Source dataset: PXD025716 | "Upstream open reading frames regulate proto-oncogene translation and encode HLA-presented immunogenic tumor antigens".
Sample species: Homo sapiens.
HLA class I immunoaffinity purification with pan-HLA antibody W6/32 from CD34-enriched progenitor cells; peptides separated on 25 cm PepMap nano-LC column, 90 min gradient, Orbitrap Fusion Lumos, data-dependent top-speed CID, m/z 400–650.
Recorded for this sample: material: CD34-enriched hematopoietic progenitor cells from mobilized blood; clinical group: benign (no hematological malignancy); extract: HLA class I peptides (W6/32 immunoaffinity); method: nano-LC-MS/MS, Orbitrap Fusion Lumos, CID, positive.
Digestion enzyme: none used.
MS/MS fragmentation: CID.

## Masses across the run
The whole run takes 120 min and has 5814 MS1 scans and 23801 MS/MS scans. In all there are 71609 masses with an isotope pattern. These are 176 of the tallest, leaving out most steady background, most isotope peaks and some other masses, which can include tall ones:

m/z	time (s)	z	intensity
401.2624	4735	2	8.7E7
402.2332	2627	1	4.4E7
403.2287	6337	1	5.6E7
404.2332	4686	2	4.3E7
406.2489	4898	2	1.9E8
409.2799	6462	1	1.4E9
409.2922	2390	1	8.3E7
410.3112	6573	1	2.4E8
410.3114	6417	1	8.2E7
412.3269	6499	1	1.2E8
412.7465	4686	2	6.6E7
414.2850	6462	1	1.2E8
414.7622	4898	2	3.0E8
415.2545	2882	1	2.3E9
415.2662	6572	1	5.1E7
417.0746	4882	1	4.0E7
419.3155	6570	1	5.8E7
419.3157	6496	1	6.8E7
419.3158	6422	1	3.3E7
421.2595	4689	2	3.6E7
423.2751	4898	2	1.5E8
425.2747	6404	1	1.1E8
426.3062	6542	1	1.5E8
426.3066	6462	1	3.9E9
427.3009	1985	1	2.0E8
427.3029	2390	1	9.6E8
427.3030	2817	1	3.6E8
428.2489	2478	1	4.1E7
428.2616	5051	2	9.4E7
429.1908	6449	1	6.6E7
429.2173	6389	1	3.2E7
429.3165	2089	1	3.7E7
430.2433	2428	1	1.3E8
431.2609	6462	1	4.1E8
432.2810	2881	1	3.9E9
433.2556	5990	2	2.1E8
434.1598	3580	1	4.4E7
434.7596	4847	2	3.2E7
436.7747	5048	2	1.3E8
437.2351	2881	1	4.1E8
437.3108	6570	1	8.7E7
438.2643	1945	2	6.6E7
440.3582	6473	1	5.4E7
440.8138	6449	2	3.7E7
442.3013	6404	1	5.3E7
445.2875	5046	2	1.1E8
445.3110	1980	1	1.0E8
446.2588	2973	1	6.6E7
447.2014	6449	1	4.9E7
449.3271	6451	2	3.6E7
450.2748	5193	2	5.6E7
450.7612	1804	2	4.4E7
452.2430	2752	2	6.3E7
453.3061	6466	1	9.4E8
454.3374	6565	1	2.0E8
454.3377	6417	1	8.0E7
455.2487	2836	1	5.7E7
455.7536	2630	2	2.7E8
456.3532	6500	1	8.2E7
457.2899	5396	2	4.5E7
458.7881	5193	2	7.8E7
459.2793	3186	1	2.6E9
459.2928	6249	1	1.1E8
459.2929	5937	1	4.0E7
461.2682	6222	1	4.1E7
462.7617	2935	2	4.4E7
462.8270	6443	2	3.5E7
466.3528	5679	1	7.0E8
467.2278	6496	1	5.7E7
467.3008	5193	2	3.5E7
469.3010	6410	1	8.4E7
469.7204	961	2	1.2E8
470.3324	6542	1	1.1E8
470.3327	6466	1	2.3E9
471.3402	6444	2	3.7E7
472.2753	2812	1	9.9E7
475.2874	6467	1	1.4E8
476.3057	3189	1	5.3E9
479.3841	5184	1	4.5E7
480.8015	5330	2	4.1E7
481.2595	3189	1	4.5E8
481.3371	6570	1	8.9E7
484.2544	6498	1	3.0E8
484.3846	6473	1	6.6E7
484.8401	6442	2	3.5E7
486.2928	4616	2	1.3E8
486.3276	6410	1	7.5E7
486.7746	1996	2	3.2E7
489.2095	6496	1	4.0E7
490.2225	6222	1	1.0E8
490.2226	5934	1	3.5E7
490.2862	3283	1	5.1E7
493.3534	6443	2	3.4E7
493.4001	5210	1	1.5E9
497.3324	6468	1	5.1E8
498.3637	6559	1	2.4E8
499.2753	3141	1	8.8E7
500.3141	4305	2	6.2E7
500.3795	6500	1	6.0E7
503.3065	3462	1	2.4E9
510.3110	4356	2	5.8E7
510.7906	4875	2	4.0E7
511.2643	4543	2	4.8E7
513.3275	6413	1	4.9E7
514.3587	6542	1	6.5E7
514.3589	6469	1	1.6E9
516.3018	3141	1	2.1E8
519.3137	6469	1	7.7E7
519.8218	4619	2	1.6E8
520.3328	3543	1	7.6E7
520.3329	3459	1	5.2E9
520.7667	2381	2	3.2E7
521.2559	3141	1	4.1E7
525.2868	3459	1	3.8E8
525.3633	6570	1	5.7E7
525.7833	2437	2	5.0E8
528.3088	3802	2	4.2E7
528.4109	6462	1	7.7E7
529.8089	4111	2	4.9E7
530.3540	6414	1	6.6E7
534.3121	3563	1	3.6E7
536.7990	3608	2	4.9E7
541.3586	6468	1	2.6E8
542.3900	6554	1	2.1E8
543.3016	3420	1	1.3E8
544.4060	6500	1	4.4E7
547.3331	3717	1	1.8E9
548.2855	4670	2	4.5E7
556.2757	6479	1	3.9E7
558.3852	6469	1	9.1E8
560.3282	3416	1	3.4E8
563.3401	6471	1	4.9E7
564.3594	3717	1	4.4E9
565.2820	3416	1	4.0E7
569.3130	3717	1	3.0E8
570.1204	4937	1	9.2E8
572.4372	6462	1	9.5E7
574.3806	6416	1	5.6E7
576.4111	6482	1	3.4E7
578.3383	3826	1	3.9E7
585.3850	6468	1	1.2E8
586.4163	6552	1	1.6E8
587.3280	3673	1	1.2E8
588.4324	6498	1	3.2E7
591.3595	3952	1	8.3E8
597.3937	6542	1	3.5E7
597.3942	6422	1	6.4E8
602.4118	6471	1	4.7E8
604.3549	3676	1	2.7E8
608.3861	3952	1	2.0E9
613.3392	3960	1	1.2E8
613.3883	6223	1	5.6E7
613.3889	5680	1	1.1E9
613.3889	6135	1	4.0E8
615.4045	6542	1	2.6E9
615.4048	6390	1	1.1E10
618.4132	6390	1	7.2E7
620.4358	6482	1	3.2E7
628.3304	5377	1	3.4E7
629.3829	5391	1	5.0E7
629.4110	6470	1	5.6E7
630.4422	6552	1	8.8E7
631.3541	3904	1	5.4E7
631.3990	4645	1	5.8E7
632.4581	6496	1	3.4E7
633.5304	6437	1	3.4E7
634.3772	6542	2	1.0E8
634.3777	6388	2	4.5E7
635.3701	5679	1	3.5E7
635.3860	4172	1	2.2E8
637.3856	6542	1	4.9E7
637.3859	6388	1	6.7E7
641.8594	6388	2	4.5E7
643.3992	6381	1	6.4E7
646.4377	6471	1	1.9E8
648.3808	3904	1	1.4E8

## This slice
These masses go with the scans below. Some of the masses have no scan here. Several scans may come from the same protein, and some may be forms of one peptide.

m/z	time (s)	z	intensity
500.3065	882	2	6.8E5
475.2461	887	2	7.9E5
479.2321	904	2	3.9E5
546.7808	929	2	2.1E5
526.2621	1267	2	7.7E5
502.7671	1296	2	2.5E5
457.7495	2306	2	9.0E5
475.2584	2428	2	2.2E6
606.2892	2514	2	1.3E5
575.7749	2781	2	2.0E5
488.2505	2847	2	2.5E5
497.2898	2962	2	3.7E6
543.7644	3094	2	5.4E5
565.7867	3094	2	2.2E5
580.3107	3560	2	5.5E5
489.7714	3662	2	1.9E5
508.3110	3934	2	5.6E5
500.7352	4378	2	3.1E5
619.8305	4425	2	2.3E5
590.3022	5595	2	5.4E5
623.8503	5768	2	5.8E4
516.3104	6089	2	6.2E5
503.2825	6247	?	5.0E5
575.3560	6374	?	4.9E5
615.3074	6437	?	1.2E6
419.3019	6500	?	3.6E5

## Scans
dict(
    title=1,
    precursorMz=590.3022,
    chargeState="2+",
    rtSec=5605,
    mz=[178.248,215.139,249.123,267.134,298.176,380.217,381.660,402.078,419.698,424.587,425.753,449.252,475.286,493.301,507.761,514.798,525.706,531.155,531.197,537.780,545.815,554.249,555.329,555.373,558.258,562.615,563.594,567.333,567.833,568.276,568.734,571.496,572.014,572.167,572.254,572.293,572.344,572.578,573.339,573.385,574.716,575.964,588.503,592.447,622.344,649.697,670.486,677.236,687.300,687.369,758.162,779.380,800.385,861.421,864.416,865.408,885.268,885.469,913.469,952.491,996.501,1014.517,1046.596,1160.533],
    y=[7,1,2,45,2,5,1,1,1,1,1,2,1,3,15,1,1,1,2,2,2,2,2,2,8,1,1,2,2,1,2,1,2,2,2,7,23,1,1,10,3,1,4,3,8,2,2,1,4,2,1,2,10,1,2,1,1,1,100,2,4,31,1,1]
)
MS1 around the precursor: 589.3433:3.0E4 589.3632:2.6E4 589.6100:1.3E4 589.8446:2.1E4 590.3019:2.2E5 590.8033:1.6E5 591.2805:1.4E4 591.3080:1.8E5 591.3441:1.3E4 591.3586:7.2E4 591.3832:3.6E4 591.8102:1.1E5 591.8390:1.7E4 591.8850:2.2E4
Assignment: SPIMEELITF [confident, 99%]
Protein: Cytochrome c oxidase subunit 2 (MT-CO2, P00403)
Peaks accounted for: 215.14 int. IT, 249.12 y2-H2O, 267.13 y2, 298.18 b3, 380.22 y3, 475.29 y4-H2O, 493.30 y4, 558.26 b5, 622.34 y5, 687.30 b6, 800.39 b7, 864.42 y7-H2O, 885.47 a8, 913.47 b8, 996.50 b9-H2O, 1014.52 b9

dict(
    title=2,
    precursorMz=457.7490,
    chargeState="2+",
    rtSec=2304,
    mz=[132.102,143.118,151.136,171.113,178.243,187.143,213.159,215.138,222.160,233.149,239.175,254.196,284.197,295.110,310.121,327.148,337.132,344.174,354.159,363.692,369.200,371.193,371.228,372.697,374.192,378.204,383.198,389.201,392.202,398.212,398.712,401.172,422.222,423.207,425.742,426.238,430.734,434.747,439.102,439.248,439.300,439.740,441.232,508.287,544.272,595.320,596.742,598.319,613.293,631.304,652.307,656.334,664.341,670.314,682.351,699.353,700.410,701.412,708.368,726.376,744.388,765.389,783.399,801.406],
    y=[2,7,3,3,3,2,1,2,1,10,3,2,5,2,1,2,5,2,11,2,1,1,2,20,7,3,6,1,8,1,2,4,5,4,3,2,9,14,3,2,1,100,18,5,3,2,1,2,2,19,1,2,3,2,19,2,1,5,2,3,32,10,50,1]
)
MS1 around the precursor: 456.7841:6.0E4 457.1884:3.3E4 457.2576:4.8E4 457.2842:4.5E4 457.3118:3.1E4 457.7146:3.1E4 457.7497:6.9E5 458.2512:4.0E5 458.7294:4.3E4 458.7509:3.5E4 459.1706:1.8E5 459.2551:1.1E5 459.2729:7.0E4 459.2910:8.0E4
Assignment: GLLSHSSTL [confident, 99%]
Protein: Angiomotin (AMOT, Q4VCS5)
Peaks accounted for: 132.10 y1, 143.12 a2, 171.11 b2, 215.14 y2-H2O, 233.15 y2, 284.20 b3, 363.69 y7-H2O++, 371.23 b4, 372.70 y7++, 383.20 b8-H2O++, 389.20 y4-H2O, 392.20 b8++, 508.29 b5, 544.27 y5, 595.32 b6, 613.29 y6-H2O, 631.30 y6, 664.34 b7-H2O, 682.35 b7, 726.38 y7-H2O, 744.39 y7, 765.39 b8-H2O, 783.40 b8

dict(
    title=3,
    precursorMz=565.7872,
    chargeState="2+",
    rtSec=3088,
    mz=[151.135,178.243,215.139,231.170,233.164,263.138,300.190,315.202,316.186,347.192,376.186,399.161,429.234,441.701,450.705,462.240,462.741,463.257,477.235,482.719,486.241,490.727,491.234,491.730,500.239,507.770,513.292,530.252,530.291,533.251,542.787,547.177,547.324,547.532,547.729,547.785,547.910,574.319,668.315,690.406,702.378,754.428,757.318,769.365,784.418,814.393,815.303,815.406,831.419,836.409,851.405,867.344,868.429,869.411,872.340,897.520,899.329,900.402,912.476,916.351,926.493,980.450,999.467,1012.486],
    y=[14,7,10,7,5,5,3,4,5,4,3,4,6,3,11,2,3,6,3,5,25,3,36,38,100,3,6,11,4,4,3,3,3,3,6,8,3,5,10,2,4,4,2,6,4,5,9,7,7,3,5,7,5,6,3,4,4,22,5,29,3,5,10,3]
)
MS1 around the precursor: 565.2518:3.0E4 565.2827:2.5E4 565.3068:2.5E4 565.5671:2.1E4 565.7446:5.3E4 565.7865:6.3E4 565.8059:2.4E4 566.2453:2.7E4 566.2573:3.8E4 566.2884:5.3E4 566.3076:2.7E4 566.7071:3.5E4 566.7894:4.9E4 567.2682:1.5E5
Assignment: YRNAYTMVL [confident, 98%]
Protein: Cullin-3 (CUL3, Q13618)
Peaks accounted for: 231.17 y2, 441.70 b7-H2O++, 450.71 b7++, 463.26 y4, 491.23 b8-H2O++, 491.73 b8-NH3++, 500.24 b8++, 668.32 b5, 769.37 b6, 900.40 b7, 999.47 b8

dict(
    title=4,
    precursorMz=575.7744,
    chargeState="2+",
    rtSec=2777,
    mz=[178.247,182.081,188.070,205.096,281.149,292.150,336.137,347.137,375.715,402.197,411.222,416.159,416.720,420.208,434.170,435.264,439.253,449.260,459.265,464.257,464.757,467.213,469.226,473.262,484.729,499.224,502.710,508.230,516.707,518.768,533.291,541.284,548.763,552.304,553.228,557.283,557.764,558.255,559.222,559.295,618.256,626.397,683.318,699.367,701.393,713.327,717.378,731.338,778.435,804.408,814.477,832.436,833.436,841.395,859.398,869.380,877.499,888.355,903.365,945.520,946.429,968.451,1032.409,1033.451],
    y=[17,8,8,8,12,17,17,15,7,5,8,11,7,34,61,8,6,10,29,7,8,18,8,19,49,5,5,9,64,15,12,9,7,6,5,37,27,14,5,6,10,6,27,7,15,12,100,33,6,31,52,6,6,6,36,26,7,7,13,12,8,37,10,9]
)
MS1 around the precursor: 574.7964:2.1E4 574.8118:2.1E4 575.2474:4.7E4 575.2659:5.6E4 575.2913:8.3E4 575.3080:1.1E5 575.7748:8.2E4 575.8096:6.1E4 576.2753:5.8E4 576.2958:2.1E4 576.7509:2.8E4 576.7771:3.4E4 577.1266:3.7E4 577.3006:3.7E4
Assignment: SMQSPSLQSSV [confident, 99%]
Protein: Stromal interaction molecule 1 (STIM1, Q13586)
Peaks accounted for: 292.15 y3, 347.14 b3, 402.20 y4-H2O, 416.16 b4-H2O, 420.21 y4, 434.17 b4, 533.29 y5, 618.26 b6, 699.37 y7-H2O, 713.33 b7-H2O, 717.38 y7, 731.34 b7, 804.41 y8, 859.40 b8, 946.43 b9, 1033.45 b10
Looks chimeric with: M(+15.99)PPQNVGEVY/2 at m/z 575.27, with 182.08 y1, 281.15 y2, 467.21 y4, 683.32 b6, 869.38 b8, 968.45 b9

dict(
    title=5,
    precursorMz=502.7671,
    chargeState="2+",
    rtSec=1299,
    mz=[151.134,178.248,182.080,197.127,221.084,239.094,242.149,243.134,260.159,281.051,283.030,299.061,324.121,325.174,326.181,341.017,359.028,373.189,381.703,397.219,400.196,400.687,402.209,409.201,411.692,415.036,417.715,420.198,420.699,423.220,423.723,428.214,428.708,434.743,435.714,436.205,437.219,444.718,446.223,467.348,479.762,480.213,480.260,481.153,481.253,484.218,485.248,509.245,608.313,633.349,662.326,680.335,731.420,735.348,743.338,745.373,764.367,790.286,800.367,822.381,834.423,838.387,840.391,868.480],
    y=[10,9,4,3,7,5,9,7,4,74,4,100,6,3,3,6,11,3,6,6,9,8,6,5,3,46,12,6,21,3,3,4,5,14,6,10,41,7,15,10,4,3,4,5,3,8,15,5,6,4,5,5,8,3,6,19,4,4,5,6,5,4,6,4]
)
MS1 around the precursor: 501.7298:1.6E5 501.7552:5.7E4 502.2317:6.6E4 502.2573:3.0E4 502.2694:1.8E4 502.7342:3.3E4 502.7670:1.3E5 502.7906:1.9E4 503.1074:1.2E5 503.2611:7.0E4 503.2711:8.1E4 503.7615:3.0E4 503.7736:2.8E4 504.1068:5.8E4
Assignment: GLSNHVHQL [confident, 98%]
Protein: Histone demethylase UTY (UTY, O14607)
Peaks accounted for: 242.15 y2-H2O, 243.13 y2-NH3, 260.16 y2, 373.19 b7++, 397.22 y3, 409.20 y7-NH3++, 417.72 y7++, 428.21 b8-H2O++, 428.71 b8-NH3++, 437.22 b8++, 481.25 a5, 509.25 b5, 608.31 b6, 633.35 y5, 745.37 b7, 834.42 y7

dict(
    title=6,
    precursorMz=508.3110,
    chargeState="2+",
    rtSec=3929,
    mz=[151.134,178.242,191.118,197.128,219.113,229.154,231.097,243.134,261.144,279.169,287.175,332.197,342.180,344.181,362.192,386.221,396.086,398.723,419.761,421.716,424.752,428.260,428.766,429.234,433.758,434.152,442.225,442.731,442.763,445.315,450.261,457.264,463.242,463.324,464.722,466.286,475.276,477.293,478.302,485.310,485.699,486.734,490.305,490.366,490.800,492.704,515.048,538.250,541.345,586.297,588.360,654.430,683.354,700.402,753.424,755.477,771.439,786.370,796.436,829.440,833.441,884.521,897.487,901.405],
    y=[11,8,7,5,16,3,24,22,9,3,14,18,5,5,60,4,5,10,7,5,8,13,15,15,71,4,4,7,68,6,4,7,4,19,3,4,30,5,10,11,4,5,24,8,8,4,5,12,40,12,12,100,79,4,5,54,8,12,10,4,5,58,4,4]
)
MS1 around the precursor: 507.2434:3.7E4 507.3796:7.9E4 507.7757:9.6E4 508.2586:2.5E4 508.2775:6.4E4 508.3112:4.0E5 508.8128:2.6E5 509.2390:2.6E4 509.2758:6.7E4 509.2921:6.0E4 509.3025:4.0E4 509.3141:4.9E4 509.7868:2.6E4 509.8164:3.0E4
Assignment: SRLALLTEL [leaning, 80%]; or LTRGIITEI [doubtful, 20%]
Different peptides fit this precursor.
Protein: Vacuolar protein sorting-associated protein 8 homolog (VPS8, Q8N3P4), if the peptide is right
Peaks accounted for (first sequence): 231.10 int. TE, 243.13 y2-H2O, 261.14 y2, 344.18 y3-H2O, 362.19 y3, 428.26 b4, 433.76 b8-H2O++, 442.76 b8++, 457.26 y4-H2O, 475.28 y4, 541.35 b5, 588.36 y5, 654.43 b6, 755.48 b7, 884.52 b8

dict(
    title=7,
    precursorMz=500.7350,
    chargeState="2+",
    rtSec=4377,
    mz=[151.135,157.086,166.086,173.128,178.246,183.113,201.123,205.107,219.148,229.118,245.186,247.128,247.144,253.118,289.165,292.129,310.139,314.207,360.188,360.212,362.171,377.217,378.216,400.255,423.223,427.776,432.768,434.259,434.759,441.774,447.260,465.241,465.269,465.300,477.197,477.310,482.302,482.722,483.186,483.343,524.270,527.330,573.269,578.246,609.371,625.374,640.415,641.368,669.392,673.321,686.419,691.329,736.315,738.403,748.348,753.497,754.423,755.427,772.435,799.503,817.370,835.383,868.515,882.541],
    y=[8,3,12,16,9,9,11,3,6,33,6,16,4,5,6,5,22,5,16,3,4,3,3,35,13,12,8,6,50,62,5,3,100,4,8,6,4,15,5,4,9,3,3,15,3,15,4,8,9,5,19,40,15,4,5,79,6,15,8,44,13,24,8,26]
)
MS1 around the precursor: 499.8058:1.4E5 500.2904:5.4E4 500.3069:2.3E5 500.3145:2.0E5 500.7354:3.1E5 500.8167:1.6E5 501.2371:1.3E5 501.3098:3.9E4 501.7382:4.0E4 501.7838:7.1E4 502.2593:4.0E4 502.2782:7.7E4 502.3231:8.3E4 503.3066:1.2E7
Assignment: VFDDTLGSF [confident, 99%]
Protein: AT-rich interactive domain-containing protein 2 (ARID2, Q68CP9)
Peaks accounted for: 166.09 y1, 219.15 a2, 247.14 b2, 253.12 y2, 292.13 y3-H2O, 310.14 y3, 362.17 b3, 423.22 y4, 477.20 b4, 524.27 y5, 578.25 b5, 673.32 b6-H2O, 691.33 b6, 736.32 y7-H2O, 748.35 b7, 817.37 b8-H2O, 835.38 b8
Looks chimeric with: SIIGRLLEV/2 at m/z 500.31, with 201.12 b2, 247.13 y2, 314.21 b3, 360.21 y3, 527.33 b5, 640.42 b6, 686.42 y6, 753.50 b7, 799.50 y7, 882.54 b8

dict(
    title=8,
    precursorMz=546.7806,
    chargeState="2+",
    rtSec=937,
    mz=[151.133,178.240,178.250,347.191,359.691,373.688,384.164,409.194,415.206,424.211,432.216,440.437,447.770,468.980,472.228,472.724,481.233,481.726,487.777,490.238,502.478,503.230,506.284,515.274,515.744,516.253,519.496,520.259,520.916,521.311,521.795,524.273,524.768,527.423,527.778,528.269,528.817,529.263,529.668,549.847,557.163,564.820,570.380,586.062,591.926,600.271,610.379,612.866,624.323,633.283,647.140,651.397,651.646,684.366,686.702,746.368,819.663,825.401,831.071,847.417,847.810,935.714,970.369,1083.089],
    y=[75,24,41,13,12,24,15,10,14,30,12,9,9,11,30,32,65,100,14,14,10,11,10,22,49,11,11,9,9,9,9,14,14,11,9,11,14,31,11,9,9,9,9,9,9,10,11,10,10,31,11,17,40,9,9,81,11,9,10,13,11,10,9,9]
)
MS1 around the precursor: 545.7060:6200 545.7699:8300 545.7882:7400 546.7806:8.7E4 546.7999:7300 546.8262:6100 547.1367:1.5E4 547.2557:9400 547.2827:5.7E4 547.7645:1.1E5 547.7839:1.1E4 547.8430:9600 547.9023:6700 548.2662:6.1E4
Assignment: HRDSHITNL [confident, 99%]
Protein: Coronin-7 (CORO7, P57737)
Peaks accounted for: 347.19 y3, 373.69 b6++, 409.19 b3, 415.21 b7-H2O++, 424.21 b7++, 472.23 b8-H2O++, 472.72 b8-NH3++, 481.23 b8++, 633.28 b5, 684.37 y6, 746.37 b6, 847.42 b7

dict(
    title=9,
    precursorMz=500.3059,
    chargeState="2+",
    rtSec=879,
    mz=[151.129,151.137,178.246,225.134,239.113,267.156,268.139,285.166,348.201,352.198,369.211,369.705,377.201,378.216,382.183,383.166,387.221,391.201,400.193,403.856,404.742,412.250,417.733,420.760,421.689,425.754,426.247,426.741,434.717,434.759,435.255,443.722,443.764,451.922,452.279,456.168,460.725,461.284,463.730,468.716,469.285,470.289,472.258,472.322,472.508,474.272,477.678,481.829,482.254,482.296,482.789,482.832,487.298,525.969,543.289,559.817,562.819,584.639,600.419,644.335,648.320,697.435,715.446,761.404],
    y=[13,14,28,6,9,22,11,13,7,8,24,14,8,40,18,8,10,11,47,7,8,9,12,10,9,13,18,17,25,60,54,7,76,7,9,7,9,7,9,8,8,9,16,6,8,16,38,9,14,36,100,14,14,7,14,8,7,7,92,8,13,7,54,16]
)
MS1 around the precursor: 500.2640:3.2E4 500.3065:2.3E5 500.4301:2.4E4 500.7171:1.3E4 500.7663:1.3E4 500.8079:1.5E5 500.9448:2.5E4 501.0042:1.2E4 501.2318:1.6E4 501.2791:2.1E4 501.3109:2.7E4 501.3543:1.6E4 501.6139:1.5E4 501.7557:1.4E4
Assignment: QRDKARLL [confident, 99%]
Protein: Endoplasmic reticulum membrane sensor NFE2L1 (NFE2L1, Q14494)
Peaks accounted for: 267.16 b2-H2O, 268.14 b2-NH3, 285.17 b2, 369.21 b6-H2O++, 369.71 b6-NH3++, 378.22 b6++, 382.18 b3-H2O, 383.17 b3-NH3, 400.19 b3, 425.75 b7-H2O++, 426.25 b7-NH3++, 434.76 b7++, 472.32 y4, 600.42 y5, 697.44 y6-H2O, 715.45 y6

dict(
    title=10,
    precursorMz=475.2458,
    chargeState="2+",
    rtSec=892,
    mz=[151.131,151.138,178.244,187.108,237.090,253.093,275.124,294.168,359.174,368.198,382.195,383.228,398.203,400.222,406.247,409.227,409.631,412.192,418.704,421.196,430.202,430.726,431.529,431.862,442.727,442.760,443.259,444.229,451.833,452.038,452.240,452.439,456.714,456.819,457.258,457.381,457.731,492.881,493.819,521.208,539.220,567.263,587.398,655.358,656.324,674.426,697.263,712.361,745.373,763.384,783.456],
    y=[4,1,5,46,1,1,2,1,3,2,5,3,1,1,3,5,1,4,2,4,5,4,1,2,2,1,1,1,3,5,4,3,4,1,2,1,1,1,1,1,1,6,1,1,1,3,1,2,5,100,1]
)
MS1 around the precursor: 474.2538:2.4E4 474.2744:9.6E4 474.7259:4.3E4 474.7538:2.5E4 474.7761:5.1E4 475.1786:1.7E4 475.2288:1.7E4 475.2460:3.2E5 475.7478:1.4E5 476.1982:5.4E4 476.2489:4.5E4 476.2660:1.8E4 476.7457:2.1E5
Assignment: RHDGTPVPA [fairly confident, 95%]
Protein: Apolipoprotein B receptor (APOBR, Q0VD83)
Peaks accounted for: 187.11 y2, 253.09 int. HD, 294.17 b2, 382.20 b7++, 383.23 y4, 430.73 b8++, 567.26 b5, 656.32 y7, 745.37 b7-H2O, 763.38 b7

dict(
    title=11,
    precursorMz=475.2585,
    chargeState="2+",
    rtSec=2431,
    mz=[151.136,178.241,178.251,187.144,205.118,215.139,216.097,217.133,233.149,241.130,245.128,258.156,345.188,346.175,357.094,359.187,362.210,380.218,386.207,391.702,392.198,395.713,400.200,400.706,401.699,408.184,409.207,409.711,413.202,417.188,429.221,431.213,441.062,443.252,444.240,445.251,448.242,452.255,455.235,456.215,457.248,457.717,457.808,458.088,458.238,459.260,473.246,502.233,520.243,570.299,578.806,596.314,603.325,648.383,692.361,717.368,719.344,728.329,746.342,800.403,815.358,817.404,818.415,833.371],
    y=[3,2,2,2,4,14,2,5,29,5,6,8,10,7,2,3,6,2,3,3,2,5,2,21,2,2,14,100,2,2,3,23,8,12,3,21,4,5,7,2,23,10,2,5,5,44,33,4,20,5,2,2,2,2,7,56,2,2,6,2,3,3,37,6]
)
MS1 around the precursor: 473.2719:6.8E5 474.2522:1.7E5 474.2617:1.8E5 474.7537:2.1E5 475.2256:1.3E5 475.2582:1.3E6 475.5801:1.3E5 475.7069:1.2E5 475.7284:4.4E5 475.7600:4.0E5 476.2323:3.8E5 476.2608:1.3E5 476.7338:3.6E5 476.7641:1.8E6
Assignment: TRSQPFTL [confident, 99%]
Protein: Midasin (MDN1, Q9NU22)
Peaks accounted for: 215.14 y2-H2O, 216.10 int. SQ, 217.13 int. PF-CO, 233.15 y2, 241.13 b2-NH3, 245.13 int. PF, 258.16 b2, 345.19 b3, 346.18 int. PFT, 359.19 b6++, 362.21 y3-H2O, 380.22 y3, 400.71 b7-H2O++, 409.71 b7++, 445.25 a4, 455.24 b4-H2O, 456.22 b4-NH3, 459.26 y4-H2O, 473.25 b4, 570.30 b5, 692.36 y6, 717.37 b6, 800.40 b7-H2O, 818.42 b7

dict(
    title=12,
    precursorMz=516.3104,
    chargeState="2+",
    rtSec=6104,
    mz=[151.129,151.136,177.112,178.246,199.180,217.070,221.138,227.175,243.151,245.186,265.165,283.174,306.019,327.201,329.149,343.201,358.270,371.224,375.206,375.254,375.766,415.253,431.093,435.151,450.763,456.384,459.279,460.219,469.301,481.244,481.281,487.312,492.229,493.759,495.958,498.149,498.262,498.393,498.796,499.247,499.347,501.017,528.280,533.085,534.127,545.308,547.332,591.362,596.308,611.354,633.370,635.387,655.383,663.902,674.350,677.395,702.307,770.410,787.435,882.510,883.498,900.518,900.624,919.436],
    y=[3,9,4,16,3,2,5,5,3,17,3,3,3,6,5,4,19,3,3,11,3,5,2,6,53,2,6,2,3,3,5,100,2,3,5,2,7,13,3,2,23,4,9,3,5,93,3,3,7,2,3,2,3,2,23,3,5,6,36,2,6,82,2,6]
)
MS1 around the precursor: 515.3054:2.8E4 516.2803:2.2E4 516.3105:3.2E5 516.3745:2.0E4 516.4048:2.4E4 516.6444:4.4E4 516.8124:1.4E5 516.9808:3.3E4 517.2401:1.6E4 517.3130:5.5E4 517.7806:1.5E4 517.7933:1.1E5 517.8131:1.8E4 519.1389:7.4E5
Assignment: FLNGLEILL [confident, 98%]
Protein: Midasin (MDN1, Q9NU22)
Peaks accounted for: 227.18 y2-H2O, 243.15 b2-H2O, 245.19 y2, 358.27 y3, 375.21 b3, 469.30 y4-H2O, 487.31 y4, 528.28 b5-NH3, 545.31 b5, 674.35 b6, 770.41 b7-NH3, 787.44 b7, 882.51 b8-H2O, 883.50 b8-NH3, 900.52 b8

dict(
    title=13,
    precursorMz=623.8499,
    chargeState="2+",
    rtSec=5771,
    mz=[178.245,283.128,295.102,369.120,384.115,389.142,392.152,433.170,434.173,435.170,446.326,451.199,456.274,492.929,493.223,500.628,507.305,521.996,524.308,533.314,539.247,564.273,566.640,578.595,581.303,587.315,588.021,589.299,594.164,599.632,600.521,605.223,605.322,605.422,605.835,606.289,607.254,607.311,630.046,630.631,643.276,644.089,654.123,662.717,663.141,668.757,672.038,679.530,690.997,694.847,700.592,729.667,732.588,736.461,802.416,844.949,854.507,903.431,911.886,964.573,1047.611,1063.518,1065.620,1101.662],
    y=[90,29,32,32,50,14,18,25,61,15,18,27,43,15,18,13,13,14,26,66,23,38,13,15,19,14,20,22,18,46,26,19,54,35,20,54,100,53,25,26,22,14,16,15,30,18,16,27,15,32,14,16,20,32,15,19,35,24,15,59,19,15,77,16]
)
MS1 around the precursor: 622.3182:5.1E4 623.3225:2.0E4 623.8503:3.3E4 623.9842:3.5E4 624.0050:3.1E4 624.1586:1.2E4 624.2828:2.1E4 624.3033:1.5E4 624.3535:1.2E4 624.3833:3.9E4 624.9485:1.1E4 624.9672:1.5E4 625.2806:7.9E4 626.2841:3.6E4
Assignment: LPALEVLDLTY [fairly confident, 90%]
Protein: Ras suppressor protein 1 (RSU1, Q15404)
Peaks accounted for: 283.13 y2, 524.31 b5, 736.46 b7, 964.57 b9, 1047.61 b10-H2O, 1065.62 b10

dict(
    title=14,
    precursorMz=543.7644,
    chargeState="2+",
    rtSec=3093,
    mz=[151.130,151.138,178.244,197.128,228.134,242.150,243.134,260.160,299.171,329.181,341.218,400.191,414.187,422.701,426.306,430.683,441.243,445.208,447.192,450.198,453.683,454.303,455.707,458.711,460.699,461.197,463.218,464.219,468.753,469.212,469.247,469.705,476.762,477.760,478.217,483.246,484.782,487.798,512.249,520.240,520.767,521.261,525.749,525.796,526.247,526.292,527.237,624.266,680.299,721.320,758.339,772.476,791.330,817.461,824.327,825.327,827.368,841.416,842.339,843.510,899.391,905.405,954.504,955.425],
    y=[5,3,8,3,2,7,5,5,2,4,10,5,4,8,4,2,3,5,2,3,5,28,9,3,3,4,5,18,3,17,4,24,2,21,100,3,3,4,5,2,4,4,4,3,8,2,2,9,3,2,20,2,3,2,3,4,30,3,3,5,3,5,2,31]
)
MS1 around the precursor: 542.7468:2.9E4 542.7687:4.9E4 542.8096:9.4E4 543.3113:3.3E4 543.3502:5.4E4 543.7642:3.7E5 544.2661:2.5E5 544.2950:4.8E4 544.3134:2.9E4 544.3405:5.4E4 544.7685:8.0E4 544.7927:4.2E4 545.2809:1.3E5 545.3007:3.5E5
Assignment: GLQDHEFQI [confident, 99%]
Protein: Actin-related protein 8 (ACTR8, Q9H981)
Peaks accounted for: 242.15 y2-H2O, 243.13 y2-NH3, 260.16 y2, 299.17 b3, 414.19 b7++, 450.20 y7-NH3++, 458.71 y7++, 469.21 b8-H2O++, 469.71 b8-NH3++, 478.22 b8++, 680.30 b6, 827.37 b7, 899.39 y7-NH3, 955.43 b8
Looks chimeric with: YPYEAPPSY/2 at m/z 543.74, with 463.22 y4, 624.27 b5, 721.32 b6, 905.41 b8

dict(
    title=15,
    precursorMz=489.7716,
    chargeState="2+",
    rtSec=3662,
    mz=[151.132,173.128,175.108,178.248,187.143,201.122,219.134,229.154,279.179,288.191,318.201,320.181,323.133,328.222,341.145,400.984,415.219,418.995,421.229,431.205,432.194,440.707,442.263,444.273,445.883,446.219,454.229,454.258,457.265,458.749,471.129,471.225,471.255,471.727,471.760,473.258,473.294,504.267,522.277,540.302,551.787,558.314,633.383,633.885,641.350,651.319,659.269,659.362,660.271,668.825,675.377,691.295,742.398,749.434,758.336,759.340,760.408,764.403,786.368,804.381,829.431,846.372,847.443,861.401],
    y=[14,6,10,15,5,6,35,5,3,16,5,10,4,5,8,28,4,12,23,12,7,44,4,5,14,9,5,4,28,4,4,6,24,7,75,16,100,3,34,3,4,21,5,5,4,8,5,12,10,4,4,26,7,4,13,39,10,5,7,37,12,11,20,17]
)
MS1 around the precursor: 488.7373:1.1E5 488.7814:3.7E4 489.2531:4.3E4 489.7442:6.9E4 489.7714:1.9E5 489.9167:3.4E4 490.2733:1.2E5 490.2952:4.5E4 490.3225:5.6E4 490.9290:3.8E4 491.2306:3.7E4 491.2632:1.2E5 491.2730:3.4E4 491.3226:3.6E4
Assignment: TLLETTTSL [confident, 99%]
Protein: Vacuolar protein sorting-associated protein 8 homolog (VPS8, Q8N3P4)
Peaks accounted for: 187.14 a2, 201.12 y2-H2O, 219.13 y2, 320.18 y3, 328.22 b3, 421.23 y4, 457.27 b4, 504.27 y5-H2O, 522.28 y5, 540.30 b5-H2O, 558.31 b5, 641.35 b6-H2O, 651.32 y6, 659.36 b6, 742.40 b7-H2O, 760.41 b7, 764.40 y7, 829.43 b8-H2O, 847.44 b8

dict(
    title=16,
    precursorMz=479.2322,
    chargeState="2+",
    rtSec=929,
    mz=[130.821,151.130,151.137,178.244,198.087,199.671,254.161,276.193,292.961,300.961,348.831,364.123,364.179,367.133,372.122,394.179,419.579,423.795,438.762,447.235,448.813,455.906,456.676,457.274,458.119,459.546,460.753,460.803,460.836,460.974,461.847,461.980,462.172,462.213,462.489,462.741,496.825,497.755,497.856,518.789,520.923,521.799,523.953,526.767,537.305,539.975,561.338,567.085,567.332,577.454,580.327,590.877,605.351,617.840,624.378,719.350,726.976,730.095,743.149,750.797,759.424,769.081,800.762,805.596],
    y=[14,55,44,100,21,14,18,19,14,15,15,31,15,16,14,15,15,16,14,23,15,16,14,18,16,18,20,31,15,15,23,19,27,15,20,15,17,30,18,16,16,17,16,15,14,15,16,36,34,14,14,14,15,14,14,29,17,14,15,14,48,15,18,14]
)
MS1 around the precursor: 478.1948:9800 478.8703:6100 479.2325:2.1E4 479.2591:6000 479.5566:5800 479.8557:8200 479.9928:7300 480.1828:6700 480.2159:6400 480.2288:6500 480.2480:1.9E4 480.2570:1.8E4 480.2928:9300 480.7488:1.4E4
Assignment: no reliable match

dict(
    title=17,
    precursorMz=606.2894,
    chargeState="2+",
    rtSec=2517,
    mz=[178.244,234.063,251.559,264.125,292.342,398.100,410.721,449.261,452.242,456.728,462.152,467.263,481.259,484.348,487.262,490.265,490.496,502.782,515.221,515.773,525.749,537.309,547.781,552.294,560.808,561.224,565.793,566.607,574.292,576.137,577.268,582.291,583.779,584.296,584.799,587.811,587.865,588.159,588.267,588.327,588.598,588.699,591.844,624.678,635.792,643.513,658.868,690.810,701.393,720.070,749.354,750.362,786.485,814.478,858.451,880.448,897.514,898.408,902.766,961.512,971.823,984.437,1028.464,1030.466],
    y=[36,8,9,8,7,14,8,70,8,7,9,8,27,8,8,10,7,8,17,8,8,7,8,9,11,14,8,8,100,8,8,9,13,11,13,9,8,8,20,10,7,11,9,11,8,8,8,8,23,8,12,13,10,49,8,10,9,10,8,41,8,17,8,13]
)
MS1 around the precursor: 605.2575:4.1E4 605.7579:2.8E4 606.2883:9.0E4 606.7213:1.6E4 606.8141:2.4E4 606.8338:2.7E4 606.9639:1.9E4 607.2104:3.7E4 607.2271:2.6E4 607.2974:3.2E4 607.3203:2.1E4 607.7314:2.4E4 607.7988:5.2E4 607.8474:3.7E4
Assignment: not identified

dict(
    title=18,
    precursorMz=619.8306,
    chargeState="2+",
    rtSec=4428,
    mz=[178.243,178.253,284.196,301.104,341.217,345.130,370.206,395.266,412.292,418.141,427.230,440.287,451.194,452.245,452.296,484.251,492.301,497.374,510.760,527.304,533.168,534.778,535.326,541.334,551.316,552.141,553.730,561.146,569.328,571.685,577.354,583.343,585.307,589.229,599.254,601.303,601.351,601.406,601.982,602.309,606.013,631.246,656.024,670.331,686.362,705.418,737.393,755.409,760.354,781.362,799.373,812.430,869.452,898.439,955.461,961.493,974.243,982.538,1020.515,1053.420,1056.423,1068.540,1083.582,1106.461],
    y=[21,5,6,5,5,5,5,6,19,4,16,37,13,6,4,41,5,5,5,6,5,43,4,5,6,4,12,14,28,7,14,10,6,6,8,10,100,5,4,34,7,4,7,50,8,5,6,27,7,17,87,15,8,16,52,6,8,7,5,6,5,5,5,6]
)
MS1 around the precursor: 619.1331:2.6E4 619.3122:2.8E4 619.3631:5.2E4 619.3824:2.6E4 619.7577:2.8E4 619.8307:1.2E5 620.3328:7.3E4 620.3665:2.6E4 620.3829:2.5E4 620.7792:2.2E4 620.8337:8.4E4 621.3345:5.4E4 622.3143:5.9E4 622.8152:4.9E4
Assignment: GLLGVEWGGLTH [confident, 99%]
Protein: Apolipoprotein B receptor (APOBR, Q0VD83)
Peaks accounted for: 284.20 b3, 341.22 b4, 370.21 y3, 412.29 a5, 427.23 y4, 440.29 b5, 484.25 y5, 534.78 y10++, 541.33 a6, 551.32 b6-H2O, 569.33 b6, 670.33 y6, 737.39 b7-H2O, 755.41 b7, 781.36 y7-H2O, 799.37 y7, 812.43 b8, 869.45 b9, 898.44 y8, 955.46 y9, 982.54 b10, 1068.54 y10, 1083.58 b11

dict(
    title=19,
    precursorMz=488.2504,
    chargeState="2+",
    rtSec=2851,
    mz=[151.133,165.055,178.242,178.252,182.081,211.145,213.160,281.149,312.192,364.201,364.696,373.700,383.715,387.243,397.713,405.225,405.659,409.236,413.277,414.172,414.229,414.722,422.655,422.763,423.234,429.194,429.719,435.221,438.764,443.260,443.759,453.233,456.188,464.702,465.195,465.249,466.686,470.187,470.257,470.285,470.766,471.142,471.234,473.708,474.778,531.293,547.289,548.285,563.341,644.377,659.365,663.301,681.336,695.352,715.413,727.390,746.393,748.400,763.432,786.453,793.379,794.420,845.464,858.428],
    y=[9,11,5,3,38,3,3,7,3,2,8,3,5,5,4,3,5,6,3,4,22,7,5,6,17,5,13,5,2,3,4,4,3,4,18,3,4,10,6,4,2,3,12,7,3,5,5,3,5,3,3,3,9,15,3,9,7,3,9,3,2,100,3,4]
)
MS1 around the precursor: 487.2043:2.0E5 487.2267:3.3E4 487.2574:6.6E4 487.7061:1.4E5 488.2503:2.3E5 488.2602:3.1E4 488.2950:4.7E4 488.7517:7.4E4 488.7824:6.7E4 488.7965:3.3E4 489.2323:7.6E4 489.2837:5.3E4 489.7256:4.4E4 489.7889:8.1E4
Assignment: IPHEAFVY [confident, 98%]
Protein: 4'-phosphopantetheine phosphatase (PANK4, Q9NVE7)
Peaks accounted for: 182.08 y1, 211.15 b2, 281.15 y2, 397.71 b7++, 548.29 b5, 681.34 int. PHEAFV, 695.35 b6, 794.42 b7

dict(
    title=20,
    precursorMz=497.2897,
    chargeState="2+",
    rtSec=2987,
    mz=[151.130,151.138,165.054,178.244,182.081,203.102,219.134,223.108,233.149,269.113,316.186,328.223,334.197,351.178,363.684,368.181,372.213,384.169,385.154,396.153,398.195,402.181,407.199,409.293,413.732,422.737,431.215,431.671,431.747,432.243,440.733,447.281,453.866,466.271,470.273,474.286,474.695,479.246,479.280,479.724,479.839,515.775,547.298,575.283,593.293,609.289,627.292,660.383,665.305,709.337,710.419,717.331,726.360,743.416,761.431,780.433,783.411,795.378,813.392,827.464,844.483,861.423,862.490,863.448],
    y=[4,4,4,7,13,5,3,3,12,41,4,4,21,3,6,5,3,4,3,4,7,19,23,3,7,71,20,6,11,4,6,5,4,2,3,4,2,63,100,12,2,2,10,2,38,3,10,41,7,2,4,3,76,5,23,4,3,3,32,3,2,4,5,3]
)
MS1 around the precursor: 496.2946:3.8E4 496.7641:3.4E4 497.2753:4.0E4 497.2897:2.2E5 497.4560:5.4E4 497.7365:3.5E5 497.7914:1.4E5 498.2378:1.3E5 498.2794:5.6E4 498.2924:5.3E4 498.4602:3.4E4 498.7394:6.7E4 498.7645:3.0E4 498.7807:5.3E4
Assignment: NHVPVITTL [confident, 99%]
Protein: Ankyrin repeat domain-containing protein 54 (ANKRD54, Q6NXT1)
Peaks accounted for: 233.15 y2, 316.19 y3-H2O, 334.20 y3, 351.18 b3, 372.21 b7-H2O++, 422.74 b8-H2O++, 431.75 b8++, 447.28 y4, 547.30 b5, 660.38 b6, 743.42 b7-H2O, 761.43 b7

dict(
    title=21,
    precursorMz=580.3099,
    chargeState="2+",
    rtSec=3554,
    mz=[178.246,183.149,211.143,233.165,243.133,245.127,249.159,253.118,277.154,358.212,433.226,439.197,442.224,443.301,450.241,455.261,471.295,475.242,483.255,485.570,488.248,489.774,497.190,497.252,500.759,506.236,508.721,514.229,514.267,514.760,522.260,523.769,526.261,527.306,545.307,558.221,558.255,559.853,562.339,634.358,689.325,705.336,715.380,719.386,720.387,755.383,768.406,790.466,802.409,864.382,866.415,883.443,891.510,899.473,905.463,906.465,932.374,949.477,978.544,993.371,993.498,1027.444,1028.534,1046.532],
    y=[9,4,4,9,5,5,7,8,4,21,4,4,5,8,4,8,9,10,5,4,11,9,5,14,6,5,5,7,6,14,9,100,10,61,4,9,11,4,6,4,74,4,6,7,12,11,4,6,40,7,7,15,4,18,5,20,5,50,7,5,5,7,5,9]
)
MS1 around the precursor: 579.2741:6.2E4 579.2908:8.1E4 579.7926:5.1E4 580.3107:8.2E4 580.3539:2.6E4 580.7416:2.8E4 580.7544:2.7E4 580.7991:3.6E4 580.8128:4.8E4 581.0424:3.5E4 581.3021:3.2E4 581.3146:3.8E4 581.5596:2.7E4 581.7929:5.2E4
Assignment: LPFIYRTSY [confident, 99%]
Protein: Protein NYNRIN (NYNRIN, Q9P2P1)
Peaks accounted for: 183.15 a2, 211.14 b2, 245.13 int. PF, 249.16 int. IY-CO, 277.15 int. IY, 358.21 b3, 443.30 a4, 471.30 b4, 475.24 y7++, 489.77 b8++, 514.76 y8-H2O++, 523.77 y8++, 526.26 y4, 634.36 b5, 689.33 y5, 790.47 b6, 802.41 y6, 891.51 b7, 949.48 y7, 978.54 b8, 1046.53 y8

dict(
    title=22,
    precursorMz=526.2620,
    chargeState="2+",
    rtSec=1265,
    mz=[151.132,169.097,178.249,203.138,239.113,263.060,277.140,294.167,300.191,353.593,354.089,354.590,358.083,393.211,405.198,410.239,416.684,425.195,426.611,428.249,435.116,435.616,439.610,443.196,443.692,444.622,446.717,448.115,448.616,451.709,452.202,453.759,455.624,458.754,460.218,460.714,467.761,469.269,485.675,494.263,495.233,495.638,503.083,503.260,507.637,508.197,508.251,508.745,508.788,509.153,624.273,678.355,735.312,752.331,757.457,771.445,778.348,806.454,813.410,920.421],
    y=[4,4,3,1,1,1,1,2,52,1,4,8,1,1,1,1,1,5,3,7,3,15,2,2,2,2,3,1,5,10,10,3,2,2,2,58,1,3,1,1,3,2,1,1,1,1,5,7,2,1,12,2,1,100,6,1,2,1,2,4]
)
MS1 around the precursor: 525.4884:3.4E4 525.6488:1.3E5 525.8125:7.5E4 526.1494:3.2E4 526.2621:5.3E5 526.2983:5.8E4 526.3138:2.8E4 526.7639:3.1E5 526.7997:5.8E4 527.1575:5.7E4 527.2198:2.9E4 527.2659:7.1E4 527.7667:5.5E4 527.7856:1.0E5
Assignment: (-17.03)-QQQQQQPAL [confident, 98%]
Protein: TSC22 domain family protein 1 (TSC22D1, Q15714)
Peaks accounted for: 169.10 int. PA, 203.14 y2, 300.19 y3, 410.24 y4-H2O, 428.25 y4, 624.27 b5, 752.33 b6, 920.42 b8

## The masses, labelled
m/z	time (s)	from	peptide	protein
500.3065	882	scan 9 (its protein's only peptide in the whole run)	QRDKARLL	NFE2L1 (rests on one peptide)
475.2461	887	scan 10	RHDGTPVPA	APOBR
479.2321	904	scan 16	not assigned	-
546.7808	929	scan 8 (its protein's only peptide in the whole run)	HRDSHITNL	CORO7 (rests on one peptide)
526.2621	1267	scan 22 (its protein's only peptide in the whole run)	(-17.03)-QQQQQQPAL	TSC22D1 (rests on one peptide)
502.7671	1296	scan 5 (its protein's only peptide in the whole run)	GLSNHVHQL	UTY (rests on one peptide)
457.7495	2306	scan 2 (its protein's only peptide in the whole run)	GLLSHSSTL	AMOT (rests on one peptide)
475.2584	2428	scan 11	TRSQPFTL	MDN1
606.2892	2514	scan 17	not assigned	-
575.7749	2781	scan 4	SMQSPSLQSSV	STIM1
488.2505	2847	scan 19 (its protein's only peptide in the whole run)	IPHEAFVY	PANK4 (rests on one peptide)
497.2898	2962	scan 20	NHVPVITTL	ANKRD54
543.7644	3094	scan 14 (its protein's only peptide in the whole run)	GLQDHEFQI	ACTR8 (rests on one peptide)
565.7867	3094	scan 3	YRNAYTMVL	CUL3
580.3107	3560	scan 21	LPFIYRTSY	NYNRIN
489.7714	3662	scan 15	TLLETTTSL	VPS8
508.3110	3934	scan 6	SRLALLTEL (uncertain)	VPS8, if the peptide is right
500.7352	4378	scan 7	VFDDTLGSF	ARID2
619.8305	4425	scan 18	GLLGVEWGGLTH	APOBR
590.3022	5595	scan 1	SPIMEELITF	MT-CO2
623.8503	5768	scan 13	LPALEVLDLTY	RSU1
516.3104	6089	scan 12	FLNGLEILL	MDN1
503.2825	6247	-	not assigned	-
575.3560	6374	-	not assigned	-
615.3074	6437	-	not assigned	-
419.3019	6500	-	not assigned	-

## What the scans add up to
- Scans 10 and 18: 2 peptides of Apolipoprotein B receptor (APOBR, Q0VD83). These scans cover residues 545-556 and 1059-1067 of its 1097 residues.
- Scans 11 and 12: 2 peptides of Midasin (MDN1, Q9NU22). These scans cover residues 2476-2483 and 3773-3781 of its 5596 residues.